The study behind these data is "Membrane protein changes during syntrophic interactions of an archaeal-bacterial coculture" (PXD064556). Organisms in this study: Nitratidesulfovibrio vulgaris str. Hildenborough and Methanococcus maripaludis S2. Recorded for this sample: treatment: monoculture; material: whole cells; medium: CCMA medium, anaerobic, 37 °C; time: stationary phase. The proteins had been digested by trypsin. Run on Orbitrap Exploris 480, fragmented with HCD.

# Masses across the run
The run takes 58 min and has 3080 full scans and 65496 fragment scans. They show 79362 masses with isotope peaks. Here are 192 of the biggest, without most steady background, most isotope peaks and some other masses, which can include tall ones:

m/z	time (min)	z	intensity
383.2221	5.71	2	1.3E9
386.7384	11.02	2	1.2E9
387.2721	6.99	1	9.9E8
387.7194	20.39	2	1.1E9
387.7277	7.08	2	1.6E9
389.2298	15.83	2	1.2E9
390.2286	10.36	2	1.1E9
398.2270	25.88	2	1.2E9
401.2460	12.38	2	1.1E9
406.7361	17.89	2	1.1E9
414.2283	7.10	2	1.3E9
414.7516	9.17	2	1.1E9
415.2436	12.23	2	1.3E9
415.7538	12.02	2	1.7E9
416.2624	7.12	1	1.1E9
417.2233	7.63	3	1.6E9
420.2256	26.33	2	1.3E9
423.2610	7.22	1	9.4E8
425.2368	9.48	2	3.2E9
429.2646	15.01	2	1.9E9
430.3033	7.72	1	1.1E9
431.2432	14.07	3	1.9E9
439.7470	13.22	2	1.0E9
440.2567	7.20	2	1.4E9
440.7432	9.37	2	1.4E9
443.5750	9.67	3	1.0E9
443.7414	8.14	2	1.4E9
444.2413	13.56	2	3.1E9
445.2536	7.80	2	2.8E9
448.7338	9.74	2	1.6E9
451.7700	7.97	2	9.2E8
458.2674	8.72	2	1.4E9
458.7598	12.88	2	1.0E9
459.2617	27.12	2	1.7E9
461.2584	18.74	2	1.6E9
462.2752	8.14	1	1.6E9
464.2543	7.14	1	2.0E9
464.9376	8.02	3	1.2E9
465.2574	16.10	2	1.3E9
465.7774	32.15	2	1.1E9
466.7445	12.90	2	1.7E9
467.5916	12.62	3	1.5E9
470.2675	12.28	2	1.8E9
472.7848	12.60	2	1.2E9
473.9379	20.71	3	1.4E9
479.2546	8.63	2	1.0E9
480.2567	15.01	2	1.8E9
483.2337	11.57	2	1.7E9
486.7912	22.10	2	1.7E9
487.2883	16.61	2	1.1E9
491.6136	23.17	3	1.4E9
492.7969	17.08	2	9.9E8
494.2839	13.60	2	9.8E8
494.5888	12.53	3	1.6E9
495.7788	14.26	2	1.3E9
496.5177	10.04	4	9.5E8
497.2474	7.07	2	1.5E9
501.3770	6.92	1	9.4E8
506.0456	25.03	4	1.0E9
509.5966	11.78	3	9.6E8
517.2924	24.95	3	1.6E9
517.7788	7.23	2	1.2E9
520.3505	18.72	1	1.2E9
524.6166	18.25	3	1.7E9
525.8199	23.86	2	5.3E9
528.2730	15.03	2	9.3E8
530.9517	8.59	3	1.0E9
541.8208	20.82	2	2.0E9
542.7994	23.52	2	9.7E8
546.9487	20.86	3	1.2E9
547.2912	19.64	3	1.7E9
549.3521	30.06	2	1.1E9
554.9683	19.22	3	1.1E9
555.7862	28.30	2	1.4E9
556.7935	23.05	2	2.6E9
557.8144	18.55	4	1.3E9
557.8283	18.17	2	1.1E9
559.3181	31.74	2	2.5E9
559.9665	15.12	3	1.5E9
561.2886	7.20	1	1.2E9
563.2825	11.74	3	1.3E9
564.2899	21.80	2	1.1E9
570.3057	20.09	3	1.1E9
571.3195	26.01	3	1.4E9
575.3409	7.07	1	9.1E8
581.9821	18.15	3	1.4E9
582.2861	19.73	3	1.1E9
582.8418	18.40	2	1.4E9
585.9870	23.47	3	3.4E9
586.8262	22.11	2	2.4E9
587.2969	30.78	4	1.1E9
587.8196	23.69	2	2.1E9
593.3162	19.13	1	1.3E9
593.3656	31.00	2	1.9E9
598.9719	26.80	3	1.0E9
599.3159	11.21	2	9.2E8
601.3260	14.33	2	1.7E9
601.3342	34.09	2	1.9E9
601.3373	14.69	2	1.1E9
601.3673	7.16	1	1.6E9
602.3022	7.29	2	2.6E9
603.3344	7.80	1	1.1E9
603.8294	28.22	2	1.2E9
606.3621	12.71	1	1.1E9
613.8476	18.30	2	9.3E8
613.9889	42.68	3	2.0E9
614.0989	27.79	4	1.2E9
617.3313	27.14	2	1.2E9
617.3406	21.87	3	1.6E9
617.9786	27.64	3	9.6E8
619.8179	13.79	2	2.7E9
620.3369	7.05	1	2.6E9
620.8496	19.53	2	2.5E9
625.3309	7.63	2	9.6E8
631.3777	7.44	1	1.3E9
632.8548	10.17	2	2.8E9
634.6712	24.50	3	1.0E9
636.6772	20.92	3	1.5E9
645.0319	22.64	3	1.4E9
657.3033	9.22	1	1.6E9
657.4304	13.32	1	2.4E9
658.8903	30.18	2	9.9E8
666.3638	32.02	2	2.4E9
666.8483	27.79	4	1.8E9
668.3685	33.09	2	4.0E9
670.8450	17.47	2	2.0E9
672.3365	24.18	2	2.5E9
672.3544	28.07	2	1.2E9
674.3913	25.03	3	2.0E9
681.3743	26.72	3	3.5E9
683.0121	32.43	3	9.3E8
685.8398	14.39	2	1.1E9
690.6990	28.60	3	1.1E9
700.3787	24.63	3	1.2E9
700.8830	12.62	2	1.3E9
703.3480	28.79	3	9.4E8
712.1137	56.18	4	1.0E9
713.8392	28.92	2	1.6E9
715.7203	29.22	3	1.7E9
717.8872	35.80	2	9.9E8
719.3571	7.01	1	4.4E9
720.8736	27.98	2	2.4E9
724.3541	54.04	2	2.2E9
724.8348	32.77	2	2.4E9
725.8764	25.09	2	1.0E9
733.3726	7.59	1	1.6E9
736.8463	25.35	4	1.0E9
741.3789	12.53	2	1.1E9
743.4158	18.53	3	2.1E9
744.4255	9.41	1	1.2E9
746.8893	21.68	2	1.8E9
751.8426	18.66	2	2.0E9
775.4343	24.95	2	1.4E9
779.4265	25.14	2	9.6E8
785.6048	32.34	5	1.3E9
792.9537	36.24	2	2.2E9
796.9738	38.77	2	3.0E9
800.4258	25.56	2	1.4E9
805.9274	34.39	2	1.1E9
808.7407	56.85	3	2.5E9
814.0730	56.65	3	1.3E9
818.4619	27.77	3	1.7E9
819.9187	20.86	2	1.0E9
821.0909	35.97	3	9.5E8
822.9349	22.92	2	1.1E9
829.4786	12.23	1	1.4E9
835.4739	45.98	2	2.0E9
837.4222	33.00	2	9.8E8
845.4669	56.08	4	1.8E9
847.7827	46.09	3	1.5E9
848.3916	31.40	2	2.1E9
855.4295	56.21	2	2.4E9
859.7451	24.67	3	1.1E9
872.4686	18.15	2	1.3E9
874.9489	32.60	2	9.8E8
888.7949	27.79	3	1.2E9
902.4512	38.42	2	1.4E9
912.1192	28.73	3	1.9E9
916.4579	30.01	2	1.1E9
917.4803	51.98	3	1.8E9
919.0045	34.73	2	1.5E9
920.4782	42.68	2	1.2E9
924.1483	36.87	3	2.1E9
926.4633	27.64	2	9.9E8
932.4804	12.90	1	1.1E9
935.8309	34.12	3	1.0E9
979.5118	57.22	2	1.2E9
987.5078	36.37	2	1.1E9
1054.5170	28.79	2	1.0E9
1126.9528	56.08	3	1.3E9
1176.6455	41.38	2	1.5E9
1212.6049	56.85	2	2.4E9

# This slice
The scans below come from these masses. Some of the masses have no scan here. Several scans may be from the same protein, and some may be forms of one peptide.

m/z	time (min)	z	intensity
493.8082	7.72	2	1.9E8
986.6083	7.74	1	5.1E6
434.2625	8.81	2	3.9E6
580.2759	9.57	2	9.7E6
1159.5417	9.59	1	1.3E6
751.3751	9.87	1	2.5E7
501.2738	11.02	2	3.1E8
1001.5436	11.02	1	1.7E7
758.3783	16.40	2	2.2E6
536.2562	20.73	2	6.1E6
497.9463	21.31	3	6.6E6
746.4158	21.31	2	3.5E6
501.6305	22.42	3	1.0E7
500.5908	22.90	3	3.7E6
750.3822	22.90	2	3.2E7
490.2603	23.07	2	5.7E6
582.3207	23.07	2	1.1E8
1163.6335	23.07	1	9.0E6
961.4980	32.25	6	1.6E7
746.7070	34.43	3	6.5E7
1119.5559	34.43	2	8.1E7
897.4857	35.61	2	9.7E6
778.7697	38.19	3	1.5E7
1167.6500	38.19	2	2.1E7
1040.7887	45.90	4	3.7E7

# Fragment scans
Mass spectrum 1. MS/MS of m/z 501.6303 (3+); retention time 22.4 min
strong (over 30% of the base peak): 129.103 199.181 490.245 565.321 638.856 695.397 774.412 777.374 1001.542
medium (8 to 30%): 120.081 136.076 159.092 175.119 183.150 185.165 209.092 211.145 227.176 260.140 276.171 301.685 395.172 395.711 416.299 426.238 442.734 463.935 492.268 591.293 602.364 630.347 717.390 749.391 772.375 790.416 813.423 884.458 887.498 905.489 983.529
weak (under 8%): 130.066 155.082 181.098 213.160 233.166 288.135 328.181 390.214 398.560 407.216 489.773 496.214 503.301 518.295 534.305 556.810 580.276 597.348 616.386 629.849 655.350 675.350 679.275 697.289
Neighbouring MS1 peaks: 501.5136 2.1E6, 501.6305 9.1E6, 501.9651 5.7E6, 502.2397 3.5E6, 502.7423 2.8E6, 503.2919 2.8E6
Annotation: 120.081 (imm. F); 175.119 (y1); 199.181 (a2); 227.176 (b2); 276.171 (internal-FK); 301.685 (y5^2); 390.214 (internal-FKN); 416.299 (y3); 426.238 (y11^3); 463.935 (y12^3); 492.268 (y9-H2O^2); 503.301 (internal-LFKN); 556.810 (y10-NH3^2); 565.321 (y10^2); 602.364 (y5); 616.386 (b5); 629.849 (y11-H2O^2); 630.347 (y11-NH3^2); 638.856 (y11^2); 695.397 (y12^2); 717.390 (y6); 774.412 (y7); 887.498 (y8); 983.529 (y9-H2O); 1001.542 (y9)
Ranking: {"ILFKNLGDGELKR": 0.99}
Protein: Type-2 serine--tRNA ligase (serS, O30520)
Apparently also in the isolation window: EM(+15.99)EKYIPIVASAHETIR [z=4] - 518.295 (y4); 655.350 (y5); 697.289 (b5); 813.423 (y7); 884.458 (y8)

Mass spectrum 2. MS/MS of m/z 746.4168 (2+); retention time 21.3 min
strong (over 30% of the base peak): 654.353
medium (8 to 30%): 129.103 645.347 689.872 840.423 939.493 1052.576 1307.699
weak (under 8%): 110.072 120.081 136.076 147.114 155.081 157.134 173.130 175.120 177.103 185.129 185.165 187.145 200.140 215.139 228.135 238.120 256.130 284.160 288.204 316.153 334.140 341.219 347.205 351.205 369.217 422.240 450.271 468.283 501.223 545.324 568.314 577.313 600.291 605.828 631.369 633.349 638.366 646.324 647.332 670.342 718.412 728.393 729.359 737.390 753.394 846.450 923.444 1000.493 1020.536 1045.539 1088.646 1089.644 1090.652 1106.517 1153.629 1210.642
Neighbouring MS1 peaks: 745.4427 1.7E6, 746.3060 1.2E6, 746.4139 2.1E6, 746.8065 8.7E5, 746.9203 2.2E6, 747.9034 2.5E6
Annotation: 136.076 (imm. Y); 155.081 (internal-PG); 157.134 (a2); 175.120 (y1); 185.129 (b2); 187.145 (internal-TI-CO); 200.140 (internal-KA); 215.139 (internal-TI); 238.120 (internal-PGT-H2O); 256.130 (internal-PGT); 347.205 (y3); 369.217 (internal-PGTI); 422.240 (b5-H2O); 468.283 (internal-PGTIV); 568.314 (y10-H2O^2); 577.313 (y10^2); 605.828 (y11^2); 638.366 (y5); 645.347 (y12-H2O^2); 654.353 (y12^2); 689.872 (y13^2); 753.394 (y6); 840.423 (y7); 939.493 (y8); 1052.576 (y9); 1153.629 (y10); 1210.642 (y11); 1307.699 (y12)
Ranking: {"IAPGTIVSDYKATR": 0.99}
Protein: Type-2 serine--tRNA ligase (serS, O30520)

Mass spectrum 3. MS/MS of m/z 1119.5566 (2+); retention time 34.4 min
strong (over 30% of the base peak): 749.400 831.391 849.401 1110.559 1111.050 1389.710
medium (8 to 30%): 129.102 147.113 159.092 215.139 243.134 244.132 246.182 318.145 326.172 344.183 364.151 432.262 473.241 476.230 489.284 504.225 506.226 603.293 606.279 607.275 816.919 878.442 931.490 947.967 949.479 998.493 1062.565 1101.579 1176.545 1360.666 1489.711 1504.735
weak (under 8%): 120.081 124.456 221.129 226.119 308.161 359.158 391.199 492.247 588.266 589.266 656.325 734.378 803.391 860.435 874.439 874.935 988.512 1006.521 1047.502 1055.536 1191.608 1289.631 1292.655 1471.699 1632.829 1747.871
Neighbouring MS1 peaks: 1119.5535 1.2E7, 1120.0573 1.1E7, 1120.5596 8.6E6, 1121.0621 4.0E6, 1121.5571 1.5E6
Annotation: 120.081 (imm. F); 129.102 (y1-H2O); 147.113 (y1); 159.092 (imm. W); 215.139 (a2); 243.134 (b2); 244.132 (internal-DK); 246.182 (y2); 318.145 (internal-PYG); 326.172 (b3-H2O); 344.183 (b3); 359.158 (internal-DKD); 364.151 (internal-TFD); 391.199 (internal-FDK); 432.262 (y3); 473.241 (b4-H2O); 489.284 (y4); 492.247 (internal-TFDK); 504.225 (internal-PYGW); 506.226 (internal-FDKD); 588.266 (b5-H2O); 603.293 (internal-PYGWV); 606.279 (b5); 734.378 (b6); 749.400 (y6); 816.919 (y14^2); 831.391 (b7-H2O); 849.401 (b7); 860.435 (y7-H2O); 874.439 (y15^2); 874.935 (y15^2 iso1); 878.442 (y7); 947.967 (y16^2); 949.479 (y8); 998.493 (y17^2); 1047.502 (b9); 1062.565 (y9); 1110.559 (precursor-H2O^2); 1111.050 (precursor-NH3^2); 1176.545 (b10); 1191.608 (y10); 1289.631 (b11); 1292.655 (y11); 1360.666 (b12); 1389.710 (y12); 1471.699 (b13-H2O); 1489.711 (b13); 1504.735 (y13); 1632.829 (y14); 1747.871 (y15)
Ranking: {"EITFDKDPTELAEPYGWVK": 0.99}
Protein: Type-2 serine--tRNA ligase (serS, O30520)

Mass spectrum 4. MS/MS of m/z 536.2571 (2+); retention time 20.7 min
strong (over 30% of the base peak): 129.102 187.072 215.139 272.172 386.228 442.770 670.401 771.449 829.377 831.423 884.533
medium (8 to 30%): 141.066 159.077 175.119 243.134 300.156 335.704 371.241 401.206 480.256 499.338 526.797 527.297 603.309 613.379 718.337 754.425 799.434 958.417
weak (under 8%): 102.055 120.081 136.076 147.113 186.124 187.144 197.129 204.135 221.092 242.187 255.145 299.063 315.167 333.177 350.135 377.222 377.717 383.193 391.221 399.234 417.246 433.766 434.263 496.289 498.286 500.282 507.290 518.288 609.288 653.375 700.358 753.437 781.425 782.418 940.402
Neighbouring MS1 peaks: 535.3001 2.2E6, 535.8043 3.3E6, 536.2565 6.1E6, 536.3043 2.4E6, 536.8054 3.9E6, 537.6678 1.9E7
Annotation: 102.055 (imm. E); 120.081 (imm. F); 129.102 (y1-H2O); 136.076 (imm. Y); 147.113 (y1); 186.124 (y2-H2O); 204.135 (y2); 215.139 (a2); 243.134 (b2); 300.156 (b3); 315.167 (y3-H2O); 333.177 (y3); 609.288 (y5); 829.377 (y7); 940.402 (y8-H2O); 958.417 (y8)
Ranking: {"IEGYEFEGK": 0.99}
Protein: Type-2 serine--tRNA ligase (serS, O30520)

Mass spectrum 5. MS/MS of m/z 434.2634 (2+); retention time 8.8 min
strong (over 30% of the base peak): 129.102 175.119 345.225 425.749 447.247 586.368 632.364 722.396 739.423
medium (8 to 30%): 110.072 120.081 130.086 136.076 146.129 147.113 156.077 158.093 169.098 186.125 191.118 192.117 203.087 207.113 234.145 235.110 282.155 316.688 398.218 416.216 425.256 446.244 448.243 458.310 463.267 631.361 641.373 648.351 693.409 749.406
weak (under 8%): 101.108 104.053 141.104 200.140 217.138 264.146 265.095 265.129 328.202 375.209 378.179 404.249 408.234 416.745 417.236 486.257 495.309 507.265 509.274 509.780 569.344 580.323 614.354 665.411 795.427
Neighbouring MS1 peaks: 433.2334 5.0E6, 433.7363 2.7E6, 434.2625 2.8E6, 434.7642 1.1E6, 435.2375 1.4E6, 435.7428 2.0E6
Annotation: 101.108 (a1); 110.072 (imm. H); 158.093 (y1-NH3); 175.119 (y1); 264.146 (b2-H2O); 265.129 (b2-NH3); 282.155 (b2); 328.202 (y3-NH3); 345.225 (y3); 425.256 (precursor-H2O^2); 425.749 (precursor-NH3^2); 458.310 (y4); 569.344 (y5-NH3); 580.323 (b5); 586.368 (y5); 665.411 (a6); 693.409 (b6); 722.396 (y6-NH3); 739.423 (y6)
Ranking: {"KH(+15.99)QIGIR": 0.90}
Protein: Type-2 serine--tRNA ligase (serS, O30520)

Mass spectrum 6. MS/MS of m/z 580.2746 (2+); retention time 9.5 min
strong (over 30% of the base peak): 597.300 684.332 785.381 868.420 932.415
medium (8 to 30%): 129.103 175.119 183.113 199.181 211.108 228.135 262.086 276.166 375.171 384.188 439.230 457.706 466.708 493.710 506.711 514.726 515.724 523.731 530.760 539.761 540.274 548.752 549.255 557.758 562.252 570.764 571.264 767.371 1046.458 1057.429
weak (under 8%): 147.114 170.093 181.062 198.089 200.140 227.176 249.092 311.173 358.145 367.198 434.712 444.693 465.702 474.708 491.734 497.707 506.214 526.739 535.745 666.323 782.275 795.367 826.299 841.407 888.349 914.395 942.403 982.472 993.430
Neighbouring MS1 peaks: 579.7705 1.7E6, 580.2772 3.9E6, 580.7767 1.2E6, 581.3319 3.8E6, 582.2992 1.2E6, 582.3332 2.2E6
Annotation: 175.119 (y1); 200.140 (a2); 211.108 (b2-NH3); 228.135 (b2); 249.092 (internal-M(+15.99)T); 262.086 (internal-NM(+15.99)); 276.166 (y2); 311.173 (b3-CH4SO); 358.145 (b3-NH3); 375.171 (b3); 384.188 (y7-H2O^2); 434.712 (y8-CH4SO^2); 439.230 (y3); 457.706 (y8-H2O^2); 466.708 (y8^2); 491.734 (y9-CH4SO^2); 514.726 (y9-H2O^2); 523.731 (y9^2); 540.274 (y4); 571.264 (precursor-H2O^2); 597.300 (y5); 666.323 (y6-H2O); 684.332 (y6); 767.371 (y7-H2O); 785.381 (y7); 868.420 (y8-CH4SO); 932.415 (y8); 1046.458 (y9)
Ranking: {"LNM(+15.99)TSGTYTR": 0.99}
Protein: Type-2 serine--tRNA ligase (serS, O30520)

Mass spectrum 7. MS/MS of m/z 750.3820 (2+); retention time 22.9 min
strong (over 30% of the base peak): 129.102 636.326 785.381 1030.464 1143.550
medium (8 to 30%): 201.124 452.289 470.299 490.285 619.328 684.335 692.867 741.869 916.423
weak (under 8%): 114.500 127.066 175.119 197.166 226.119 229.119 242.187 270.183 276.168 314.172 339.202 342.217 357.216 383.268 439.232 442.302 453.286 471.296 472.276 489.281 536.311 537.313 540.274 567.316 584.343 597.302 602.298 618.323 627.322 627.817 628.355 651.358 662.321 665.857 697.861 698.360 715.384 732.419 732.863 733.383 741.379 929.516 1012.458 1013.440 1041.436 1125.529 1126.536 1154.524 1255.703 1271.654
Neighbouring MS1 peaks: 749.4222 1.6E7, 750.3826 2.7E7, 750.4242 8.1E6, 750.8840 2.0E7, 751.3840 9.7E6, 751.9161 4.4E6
Relative to scan 6, the neutral mass is about 340.21 Da heavier. The peaks in common include that scan's y1, y2, y3, y4, y5, y6 and y7. Shifted by that mass: scan 6's b3 to 715.384 (b6 here).
Annotation: 175.119 (y1); 201.124 (a2); 229.119 (b2); 242.187 (internal-LK); 276.168 (y2); 339.202 (b3-H2O); 357.216 (b3); 439.232 (y3); 442.302 (a4); 452.289 (b4-H2O); 470.299 (b4); 540.274 (y4); 567.316 (b5-NH3); 584.343 (b5); 597.302 (y5); 627.322 (y11-H2O^2); 627.817 (y11-NH3^2); 636.326 (y11^2); 684.335 (y6); 692.867 (y12^2); 698.360 (b6-NH3); 715.384 (b6); 741.379 (precursor-H2O^2); 741.869 (precursor-NH3^2); 785.381 (y7); 916.423 (y8); 1012.458 (y9-H2O); 1013.440 (y9-NH3); 1030.464 (y9); 1143.550 (y10); 1271.654 (y11)
Ranking: {"DLKLNMTSGTYTR": 0.99}
Protein: Type-2 serine--tRNA ligase (serS, O30520)

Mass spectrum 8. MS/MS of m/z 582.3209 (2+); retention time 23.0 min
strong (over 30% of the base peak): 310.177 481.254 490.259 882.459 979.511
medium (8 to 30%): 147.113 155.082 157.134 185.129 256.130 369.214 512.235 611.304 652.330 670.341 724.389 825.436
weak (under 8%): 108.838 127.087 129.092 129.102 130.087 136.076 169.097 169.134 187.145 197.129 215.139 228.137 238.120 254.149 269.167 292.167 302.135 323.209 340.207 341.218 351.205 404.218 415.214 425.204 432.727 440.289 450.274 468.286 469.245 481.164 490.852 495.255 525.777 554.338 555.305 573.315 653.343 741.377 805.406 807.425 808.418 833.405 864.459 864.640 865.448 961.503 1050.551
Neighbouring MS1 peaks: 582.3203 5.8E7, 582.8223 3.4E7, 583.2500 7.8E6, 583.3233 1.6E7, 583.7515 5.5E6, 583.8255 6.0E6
Compared with scan 2, the neutral mass is about 328.19 Da lighter. Recurring here: that scan's b2. Moved by the same mass: scan 2's y5 to 310.177 (y2 here), y6 to 425.204 (y3 here), y7 to 512.235 (y4 here), y8 to 611.304 (y5 here), y9 to 724.389 (y6 here).
Annotation: 127.087 (internal-PG-CO); 129.102 (y1-H2O); 130.087 (y1-NH3); 136.076 (imm. Y); 147.113 (y1); 155.082 (internal-PG); 157.134 (a2); 169.097 (internal-AP); 185.129 (b2); 187.145 (internal-TI-CO); 197.129 (internal-TI-H2O); 215.139 (internal-TI); 238.120 (internal-PGT-H2O); 256.130 (internal-PGT); 292.167 (y2-H2O); 302.135 (internal-VSD); 310.177 (y2); 369.214 (internal-PGTI); 404.218 (y7-H2O^2); 425.204 (y3); 432.727 (y8-H2O^2); 481.254 (y9-H2O^2); 490.259 (y9^2); 512.235 (y4); 525.777 (y10^2); 573.315 (precursor-H2O^2); 611.304 (y5); 724.389 (y6); 807.425 (y7-H2O); 808.418 (y7-NH3); 825.436 (y7); 882.459 (y8); 961.503 (y9-H2O); 979.511 (y9); 1050.551 (y10)
Ranking: {"IAPGTIVSDYK": 0.99}
Protein: Type-2 serine--tRNA ligase (serS, O30520)

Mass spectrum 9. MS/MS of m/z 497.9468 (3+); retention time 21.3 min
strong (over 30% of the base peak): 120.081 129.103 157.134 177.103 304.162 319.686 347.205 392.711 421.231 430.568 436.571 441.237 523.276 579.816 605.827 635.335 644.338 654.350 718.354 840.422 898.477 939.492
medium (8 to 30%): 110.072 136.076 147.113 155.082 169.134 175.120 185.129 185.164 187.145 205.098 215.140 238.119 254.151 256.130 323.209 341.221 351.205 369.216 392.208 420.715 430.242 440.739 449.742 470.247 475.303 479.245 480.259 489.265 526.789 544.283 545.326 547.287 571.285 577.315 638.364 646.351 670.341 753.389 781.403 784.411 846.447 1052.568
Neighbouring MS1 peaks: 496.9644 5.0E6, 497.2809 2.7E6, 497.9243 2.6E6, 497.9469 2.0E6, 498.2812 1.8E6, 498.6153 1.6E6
Same neutral mass as scan 2, at another charge and at about the same time. The peaks in common include that scan's y5, y6, y7, y8, y9, y10^2, y11^2 and y12^2.
Annotation: 136.076 (imm. Y); 157.134 (a2); 175.120 (y1); 185.129 (b2); 238.119 (internal-PGT-H2O); 256.130 (internal-PGT); 319.686 (y5^2); 347.205 (y3); 369.216 (internal-PGTI); 420.715 (y7^2); 436.571 (y12^3); 470.247 (y8^2); 475.303 (y4); 526.789 (y9^2); 577.315 (y10^2); 605.827 (y11^2); 638.364 (y5); 654.350 (y12^2); 753.389 (y6); 840.422 (y7); 939.492 (y8); 1052.568 (y9)
Ranking: {"IAPGTIVSDYKATR": 0.99}
Protein: Type-2 serine--tRNA ligase (serS, O30520)

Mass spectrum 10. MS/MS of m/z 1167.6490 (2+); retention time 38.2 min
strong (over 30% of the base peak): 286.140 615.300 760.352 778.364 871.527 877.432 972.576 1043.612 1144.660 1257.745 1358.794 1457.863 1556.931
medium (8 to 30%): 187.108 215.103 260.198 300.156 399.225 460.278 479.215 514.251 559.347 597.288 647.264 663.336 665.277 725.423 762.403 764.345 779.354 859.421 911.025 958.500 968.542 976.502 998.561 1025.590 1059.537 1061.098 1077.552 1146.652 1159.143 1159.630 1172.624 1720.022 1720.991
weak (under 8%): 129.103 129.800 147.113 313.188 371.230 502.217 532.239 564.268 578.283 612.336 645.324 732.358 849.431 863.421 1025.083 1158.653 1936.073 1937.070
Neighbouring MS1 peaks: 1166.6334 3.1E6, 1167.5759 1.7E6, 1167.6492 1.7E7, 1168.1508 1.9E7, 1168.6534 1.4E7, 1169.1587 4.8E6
Annotation: 129.103 (y1-H2O); 147.113 (y1); 187.108 (a2); 215.103 (b2); 260.198 (y2); 286.140 (b3); 300.156 (internal-AID); 313.188 (internal-PSK); 371.230 (y3-H2O); 399.225 (b4); 460.278 (y4); 479.215 (internal-DTYV); 514.251 (b5); 559.347 (y5); 597.288 (b6-H2O); 612.336 (internal-PSKVAE); 615.300 (b6); 760.352 (b7-H2O); 778.364 (b7); 859.421 (b8-H2O); 871.527 (y8); 877.432 (b8); 911.025 (y17^2); 958.500 (b9-H2O); 968.542 (y18^2); 972.576 (y9); 976.502 (b9); 1025.083 (y19^2); 1025.590 (y19^2 iso1); 1043.612 (y10); 1059.537 (b10-H2O); 1077.552 (b10); 1144.660 (y11); 1158.653 (precursor-H2O^2); 1159.143 (precursor-NH3^2); 1172.624 (b11-H2O); 1257.745 (y12); 1358.794 (y13); 1457.863 (y14); 1556.931 (y15); 1936.073 (y18); 1937.070 (y18 iso1)
Ranking: {"DVAIDTYVVTITATPSKVAELK": 0.99}
Protein: Type-2 serine--tRNA ligase (serS, O30520)

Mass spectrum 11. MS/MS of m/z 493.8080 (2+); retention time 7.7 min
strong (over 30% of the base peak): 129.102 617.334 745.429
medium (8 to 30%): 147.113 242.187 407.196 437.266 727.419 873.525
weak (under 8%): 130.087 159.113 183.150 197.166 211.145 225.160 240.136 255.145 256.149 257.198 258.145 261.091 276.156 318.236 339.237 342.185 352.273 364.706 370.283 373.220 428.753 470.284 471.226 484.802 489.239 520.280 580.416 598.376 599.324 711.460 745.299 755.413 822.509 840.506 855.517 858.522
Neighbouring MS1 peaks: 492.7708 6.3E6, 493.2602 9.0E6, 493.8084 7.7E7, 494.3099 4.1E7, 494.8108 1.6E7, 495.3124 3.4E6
Annotation: 129.102 (y1-H2O); 130.087 (y1-NH3); 147.113 (y1); 183.150 (internal-PI-CO); 211.145 (internal-PI); 225.160 (b2-NH3); 242.187 (b2); 257.198 (internal-KK); 258.145 (y2-H2O); 261.091 (internal-ME); 276.156 (y2); 339.237 (internal-KPI); 342.185 (internal-PIM); 352.273 (b3-H2O); 364.706 (y6-NH3^2); 370.283 (b3); 373.220 (y6^2); 407.196 (y3); 428.753 (y7-NH3^2); 437.266 (y7^2); 470.284 (internal-KPIM); 471.226 (internal-PIME); 484.802 (precursor-H2O^2); 520.280 (y4); 580.416 (b5); 599.324 (y5-H2O); 617.334 (y5); 711.460 (b6); 727.419 (y6-H2O); 745.429 (y6); 840.506 (b7); 855.517 (y7-H2O); 873.525 (y7)
Ranking: {"LKKPIMEK": 0.99}
Protein: Type-2 serine--tRNA ligase (serS, O30520)

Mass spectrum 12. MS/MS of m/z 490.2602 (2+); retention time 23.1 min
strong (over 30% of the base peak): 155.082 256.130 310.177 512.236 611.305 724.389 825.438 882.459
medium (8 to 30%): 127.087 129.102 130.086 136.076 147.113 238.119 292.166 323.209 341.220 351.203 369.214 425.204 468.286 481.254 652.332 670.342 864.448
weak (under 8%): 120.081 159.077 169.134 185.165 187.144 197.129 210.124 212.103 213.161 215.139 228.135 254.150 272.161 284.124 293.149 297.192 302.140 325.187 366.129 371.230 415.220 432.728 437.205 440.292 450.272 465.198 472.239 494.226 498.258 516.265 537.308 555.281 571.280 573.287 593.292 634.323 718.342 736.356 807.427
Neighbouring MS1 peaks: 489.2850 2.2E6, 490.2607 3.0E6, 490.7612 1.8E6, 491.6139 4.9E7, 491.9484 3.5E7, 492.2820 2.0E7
Relative to scan 8, the neutral mass is about 184.12 Da lighter. The two peak together, so the shorter may have broken off the longer in the ion source. The peaks in common include that scan's y1, y2, y3, y4, y5, y6, y7 and y8.
Annotation: 127.087 (a2); 129.102 (y1-H2O); 130.086 (y1-NH3); 136.076 (imm. Y); 147.113 (y1); 155.082 (b2); 159.077 (internal-GT); 185.165 (internal-IV-CO); 187.144 (internal-TI-CO); 197.129 (internal-TI-H2O); 213.161 (internal-IV); 215.139 (internal-TI); 228.135 (a3); 238.119 (b3-H2O); 254.150 (internal-GTI-H2O); 256.130 (b3); 272.161 (internal-GTI); 292.166 (y2-H2O); 293.149 (y2-NH3); 310.177 (y2); 341.220 (a4); 351.203 (b4-H2O); 366.129 (internal-SDY); 369.214 (b4); 371.230 (internal-GTIV); 415.220 (internal-IVSD); 425.204 (y3); 432.728 (y8-H2O^2); 450.272 (b5-H2O); 465.198 (internal-VSDY); 468.286 (b5); 481.254 (precursor-H2O^2); 494.226 (y4-H2O); 512.236 (y4); 537.308 (b6-H2O); 593.292 (y5-H2O); 611.305 (y5); 652.332 (b7-H2O); 670.342 (b7); 724.389 (y6); 807.427 (y7-H2O); 825.438 (y7); 864.448 (y8-H2O); 882.459 (y8)
Ranking: {"PGTIVSDYK": 0.99}
Protein: Type-2 serine--tRNA ligase (serS, O30520)

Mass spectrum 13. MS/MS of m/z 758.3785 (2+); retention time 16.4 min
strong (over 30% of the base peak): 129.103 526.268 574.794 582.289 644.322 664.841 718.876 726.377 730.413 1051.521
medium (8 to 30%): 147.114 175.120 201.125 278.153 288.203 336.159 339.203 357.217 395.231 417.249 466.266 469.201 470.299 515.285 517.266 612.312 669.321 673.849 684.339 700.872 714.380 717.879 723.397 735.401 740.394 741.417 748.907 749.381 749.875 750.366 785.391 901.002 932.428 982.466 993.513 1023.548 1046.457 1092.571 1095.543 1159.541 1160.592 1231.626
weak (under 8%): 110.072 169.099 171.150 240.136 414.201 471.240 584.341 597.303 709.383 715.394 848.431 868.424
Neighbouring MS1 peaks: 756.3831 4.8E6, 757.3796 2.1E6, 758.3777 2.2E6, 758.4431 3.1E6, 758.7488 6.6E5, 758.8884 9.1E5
Compared with scan 7, this peptide measures about 15.99 Da heavier. The peaks in common include scan 7's b3, b4, b5, y1, y5, y6 and y7. Shifted by that mass, divided by the ion's charge: scan 7's y8 to 932.428, y9 to 1046.457, y10 to 1159.541, y11^2 to 644.322, y12^2 to 700.872.
Annotation: 175.120 (y1); 201.125 (a2); 339.203 (b3-H2O); 357.217 (b3); 470.299 (b4); 584.341 (b5); 597.303 (y5); 644.322 (y11^2); 684.339 (y6); 700.872 (y12^2); 726.377 (precursor-CH4SO^2); 749.381 (precursor-H2O^2); 749.875 (precursor-NH3^2); 785.391 (y7); 868.424 (y8-CH4SO); 932.428 (y8); 982.466 (y9-CH4SO); 1046.457 (y9); 1095.543 (y10-CH4SO); 1159.541 (y10)
Ranking: {"DLKLNM(+15.99)TSGTYTR": 0.99}
Protein: Type-2 serine--tRNA ligase (serS, O30520)

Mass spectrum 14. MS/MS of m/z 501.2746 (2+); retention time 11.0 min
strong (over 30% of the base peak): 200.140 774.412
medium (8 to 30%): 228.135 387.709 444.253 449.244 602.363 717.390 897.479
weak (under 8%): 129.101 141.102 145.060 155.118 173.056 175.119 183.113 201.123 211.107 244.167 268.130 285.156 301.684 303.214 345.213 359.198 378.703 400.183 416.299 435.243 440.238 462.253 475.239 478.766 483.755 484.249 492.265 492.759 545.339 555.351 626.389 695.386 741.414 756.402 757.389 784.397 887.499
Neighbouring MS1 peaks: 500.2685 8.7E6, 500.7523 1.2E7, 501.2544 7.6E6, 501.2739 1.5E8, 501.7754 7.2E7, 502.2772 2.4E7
Against scan 1, the neutral mass is about 501.33 Da lighter. Recurring here: that scan's y1, y3, y5, y5^2, y6, y7 and y8.
Annotation: 145.060 (internal-GD-CO); 173.056 (internal-GD); 175.119 (y1); 200.140 (a2); 211.107 (b2-NH3); 228.135 (b2); 268.130 (b3-NH3); 285.156 (b3); 301.684 (y5^2); 303.214 (y2); 359.198 (y6^2); 378.703 (y7-H2O^2); 387.709 (y7^2); 400.183 (b4); 416.299 (y3); 435.243 (y8-H2O^2); 444.253 (y8^2); 492.265 (precursor-H2O^2); 492.759 (precursor-NH3^2); 545.339 (y4); 602.363 (y5); 717.390 (y6); 756.402 (y7-H2O); 757.389 (y7-NH3); 774.412 (y7); 887.499 (y8)
Ranking: {"NLGDGELKR": 0.99}
Protein: Type-2 serine--tRNA ligase (serS, O30520)

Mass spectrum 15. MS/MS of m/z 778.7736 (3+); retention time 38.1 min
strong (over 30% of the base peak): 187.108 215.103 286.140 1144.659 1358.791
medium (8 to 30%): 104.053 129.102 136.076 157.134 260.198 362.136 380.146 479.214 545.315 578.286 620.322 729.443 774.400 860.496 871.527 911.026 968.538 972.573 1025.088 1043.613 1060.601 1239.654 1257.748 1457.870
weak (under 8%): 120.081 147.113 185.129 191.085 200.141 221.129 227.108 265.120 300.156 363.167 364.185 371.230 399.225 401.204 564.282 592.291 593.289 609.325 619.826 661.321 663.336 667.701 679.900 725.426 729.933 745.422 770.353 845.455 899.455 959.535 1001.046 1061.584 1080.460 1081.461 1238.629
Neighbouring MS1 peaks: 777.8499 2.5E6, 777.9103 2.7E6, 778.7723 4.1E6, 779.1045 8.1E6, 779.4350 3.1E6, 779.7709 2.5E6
The same neutral mass as scan 10, at another charge and at about the same time. Recurring here: scan 10's y10, y11, y12, y13, y14, y17^2, y18^2 and y19^2.
Annotation: 129.102 (y1-H2O); 136.076 (imm. Y); 147.113 (y1); 157.134 (internal-AI-CO); 185.129 (internal-AI); 187.108 (a2); 215.103 (b2); 260.198 (y2); 265.120 (internal-TY); 286.140 (b3); 300.156 (internal-AID); 362.136 (internal-DTY-H2O); 364.185 (internal-TYV); 371.230 (y3-H2O); 380.146 (internal-DTY); 399.225 (b4); 401.204 (internal-AIDT); 479.214 (internal-DTYV); 679.900 (y13^2); 860.496 (y16^2); 871.527 (y8); 911.026 (y17^2); 959.535 (y18-H2O^2); 968.538 (y18^2); 972.573 (y9); 1025.088 (y19^2); 1043.613 (y10); 1060.601 (y20^2); 1144.659 (y11); 1257.748 (y12); 1358.791 (y13); 1457.870 (y14)
Ranking: {"DVAIDTYVVTITATPSKVAELK": 0.90}
Protein: Type-2 serine--tRNA ligase (serS, O30520)

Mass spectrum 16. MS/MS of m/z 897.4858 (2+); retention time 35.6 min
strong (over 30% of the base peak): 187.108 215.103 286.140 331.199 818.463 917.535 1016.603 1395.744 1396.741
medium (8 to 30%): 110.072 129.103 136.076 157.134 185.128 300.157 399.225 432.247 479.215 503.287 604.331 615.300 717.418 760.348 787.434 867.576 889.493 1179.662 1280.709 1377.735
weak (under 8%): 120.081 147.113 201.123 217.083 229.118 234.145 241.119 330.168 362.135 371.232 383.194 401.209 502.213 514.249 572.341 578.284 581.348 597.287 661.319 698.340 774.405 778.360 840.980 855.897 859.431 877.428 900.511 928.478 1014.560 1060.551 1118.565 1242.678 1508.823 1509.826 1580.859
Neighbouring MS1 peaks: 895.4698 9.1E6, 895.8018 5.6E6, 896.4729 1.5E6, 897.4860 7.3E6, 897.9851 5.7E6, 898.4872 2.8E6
Relative to scan 10, the neutral mass is about 540.33 Da lighter. The peaks in common include that scan's b2, b3, b4, b5, b6, b7, b8 and y1. Moved by the same mass: that scan's y8 to 331.199 (y3 here), y9 to 432.247 (y4 here), y10 to 503.287 (y5 here), y11 to 604.331 (y6 here), y12 to 717.418 (y7 here).
Annotation: 129.103 (y1-H2O); 136.076 (imm. Y); 147.113 (y1); 157.134 (internal-AI-CO); 185.128 (internal-AI); 187.108 (a2); 201.123 (internal-VT); 215.103 (b2); 217.083 (internal-DT); 229.118 (internal-ID); 234.145 (y2); 286.140 (b3); 300.157 (internal-AID); 330.168 (internal-IDT); 331.199 (y3); 371.232 (a4); 399.225 (b4); 432.247 (y4); 479.215 (internal-DTYV); 503.287 (y5); 514.249 (b5); 597.287 (b6-H2O); 604.331 (y6); 615.300 (b6); 717.418 (y7); 760.348 (b7-H2O); 778.360 (b7); 818.463 (y8); 859.431 (b8-H2O); 877.428 (b8); 900.511 (y9-NH3); 917.535 (y9); 1016.603 (y10); 1179.662 (y11); 1280.709 (y12); 1377.735 (y13-H2O); 1395.744 (y13); 1396.741 (y13 iso1); 1508.823 (y14); 1509.826 (y14 iso1)
Ranking: {"DVAIDTYVVTITATPSK": 0.99}
Protein: Type-2 serine--tRNA ligase (serS, O30520)

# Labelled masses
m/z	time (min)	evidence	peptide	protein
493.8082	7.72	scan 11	LKKPIMEK	serS
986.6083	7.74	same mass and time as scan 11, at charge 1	LKKPIMEK	serS
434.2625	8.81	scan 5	KH(+15.99)QIGIR	serS
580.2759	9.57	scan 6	LNM(+15.99)TSGTYTR	serS
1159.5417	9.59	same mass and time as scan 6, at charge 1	LNM(+15.99)TSGTYTR	serS
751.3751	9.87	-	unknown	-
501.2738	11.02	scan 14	NLGDGELKR	serS
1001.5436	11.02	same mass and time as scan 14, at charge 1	NLGDGELKR	serS
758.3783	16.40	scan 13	DLKLNM(+15.99)TSGTYTR	serS
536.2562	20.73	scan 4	IEGYEFEGK	serS
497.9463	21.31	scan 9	IAPGTIVSDYKATR	serS
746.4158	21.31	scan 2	IAPGTIVSDYKATR	serS
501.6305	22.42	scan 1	ILFKNLGDGELKR	serS
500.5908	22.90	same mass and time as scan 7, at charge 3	DLKLNMTSGTYTR	serS
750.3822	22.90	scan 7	DLKLNMTSGTYTR	serS
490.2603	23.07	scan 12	PGTIVSDYK	serS
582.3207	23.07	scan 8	IAPGTIVSDYK	serS
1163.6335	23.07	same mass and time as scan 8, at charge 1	IAPGTIVSDYK	serS
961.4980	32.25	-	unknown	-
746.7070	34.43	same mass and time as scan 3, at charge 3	EITFDKDPTELAEPYGWVK	serS
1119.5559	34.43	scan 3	EITFDKDPTELAEPYGWVK	serS
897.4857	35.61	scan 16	DVAIDTYVVTITATPSK	serS
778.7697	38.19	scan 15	DVAIDTYVVTITATPSKVAELK	serS
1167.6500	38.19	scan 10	DVAIDTYVVTITATPSKVAELK	serS
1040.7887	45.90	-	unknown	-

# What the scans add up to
- Scans 1, 2, 3, 4, 5, 6, 7, 8, 9, 10, 11, 12, 13, 14, 15 and 16: 13 peptides of Type-2 serine--tRNA ligase (serS, O30520). These scans cover residues 48-69, 77-84, 88-116, 134-146 and 174-206 of its 514 residues.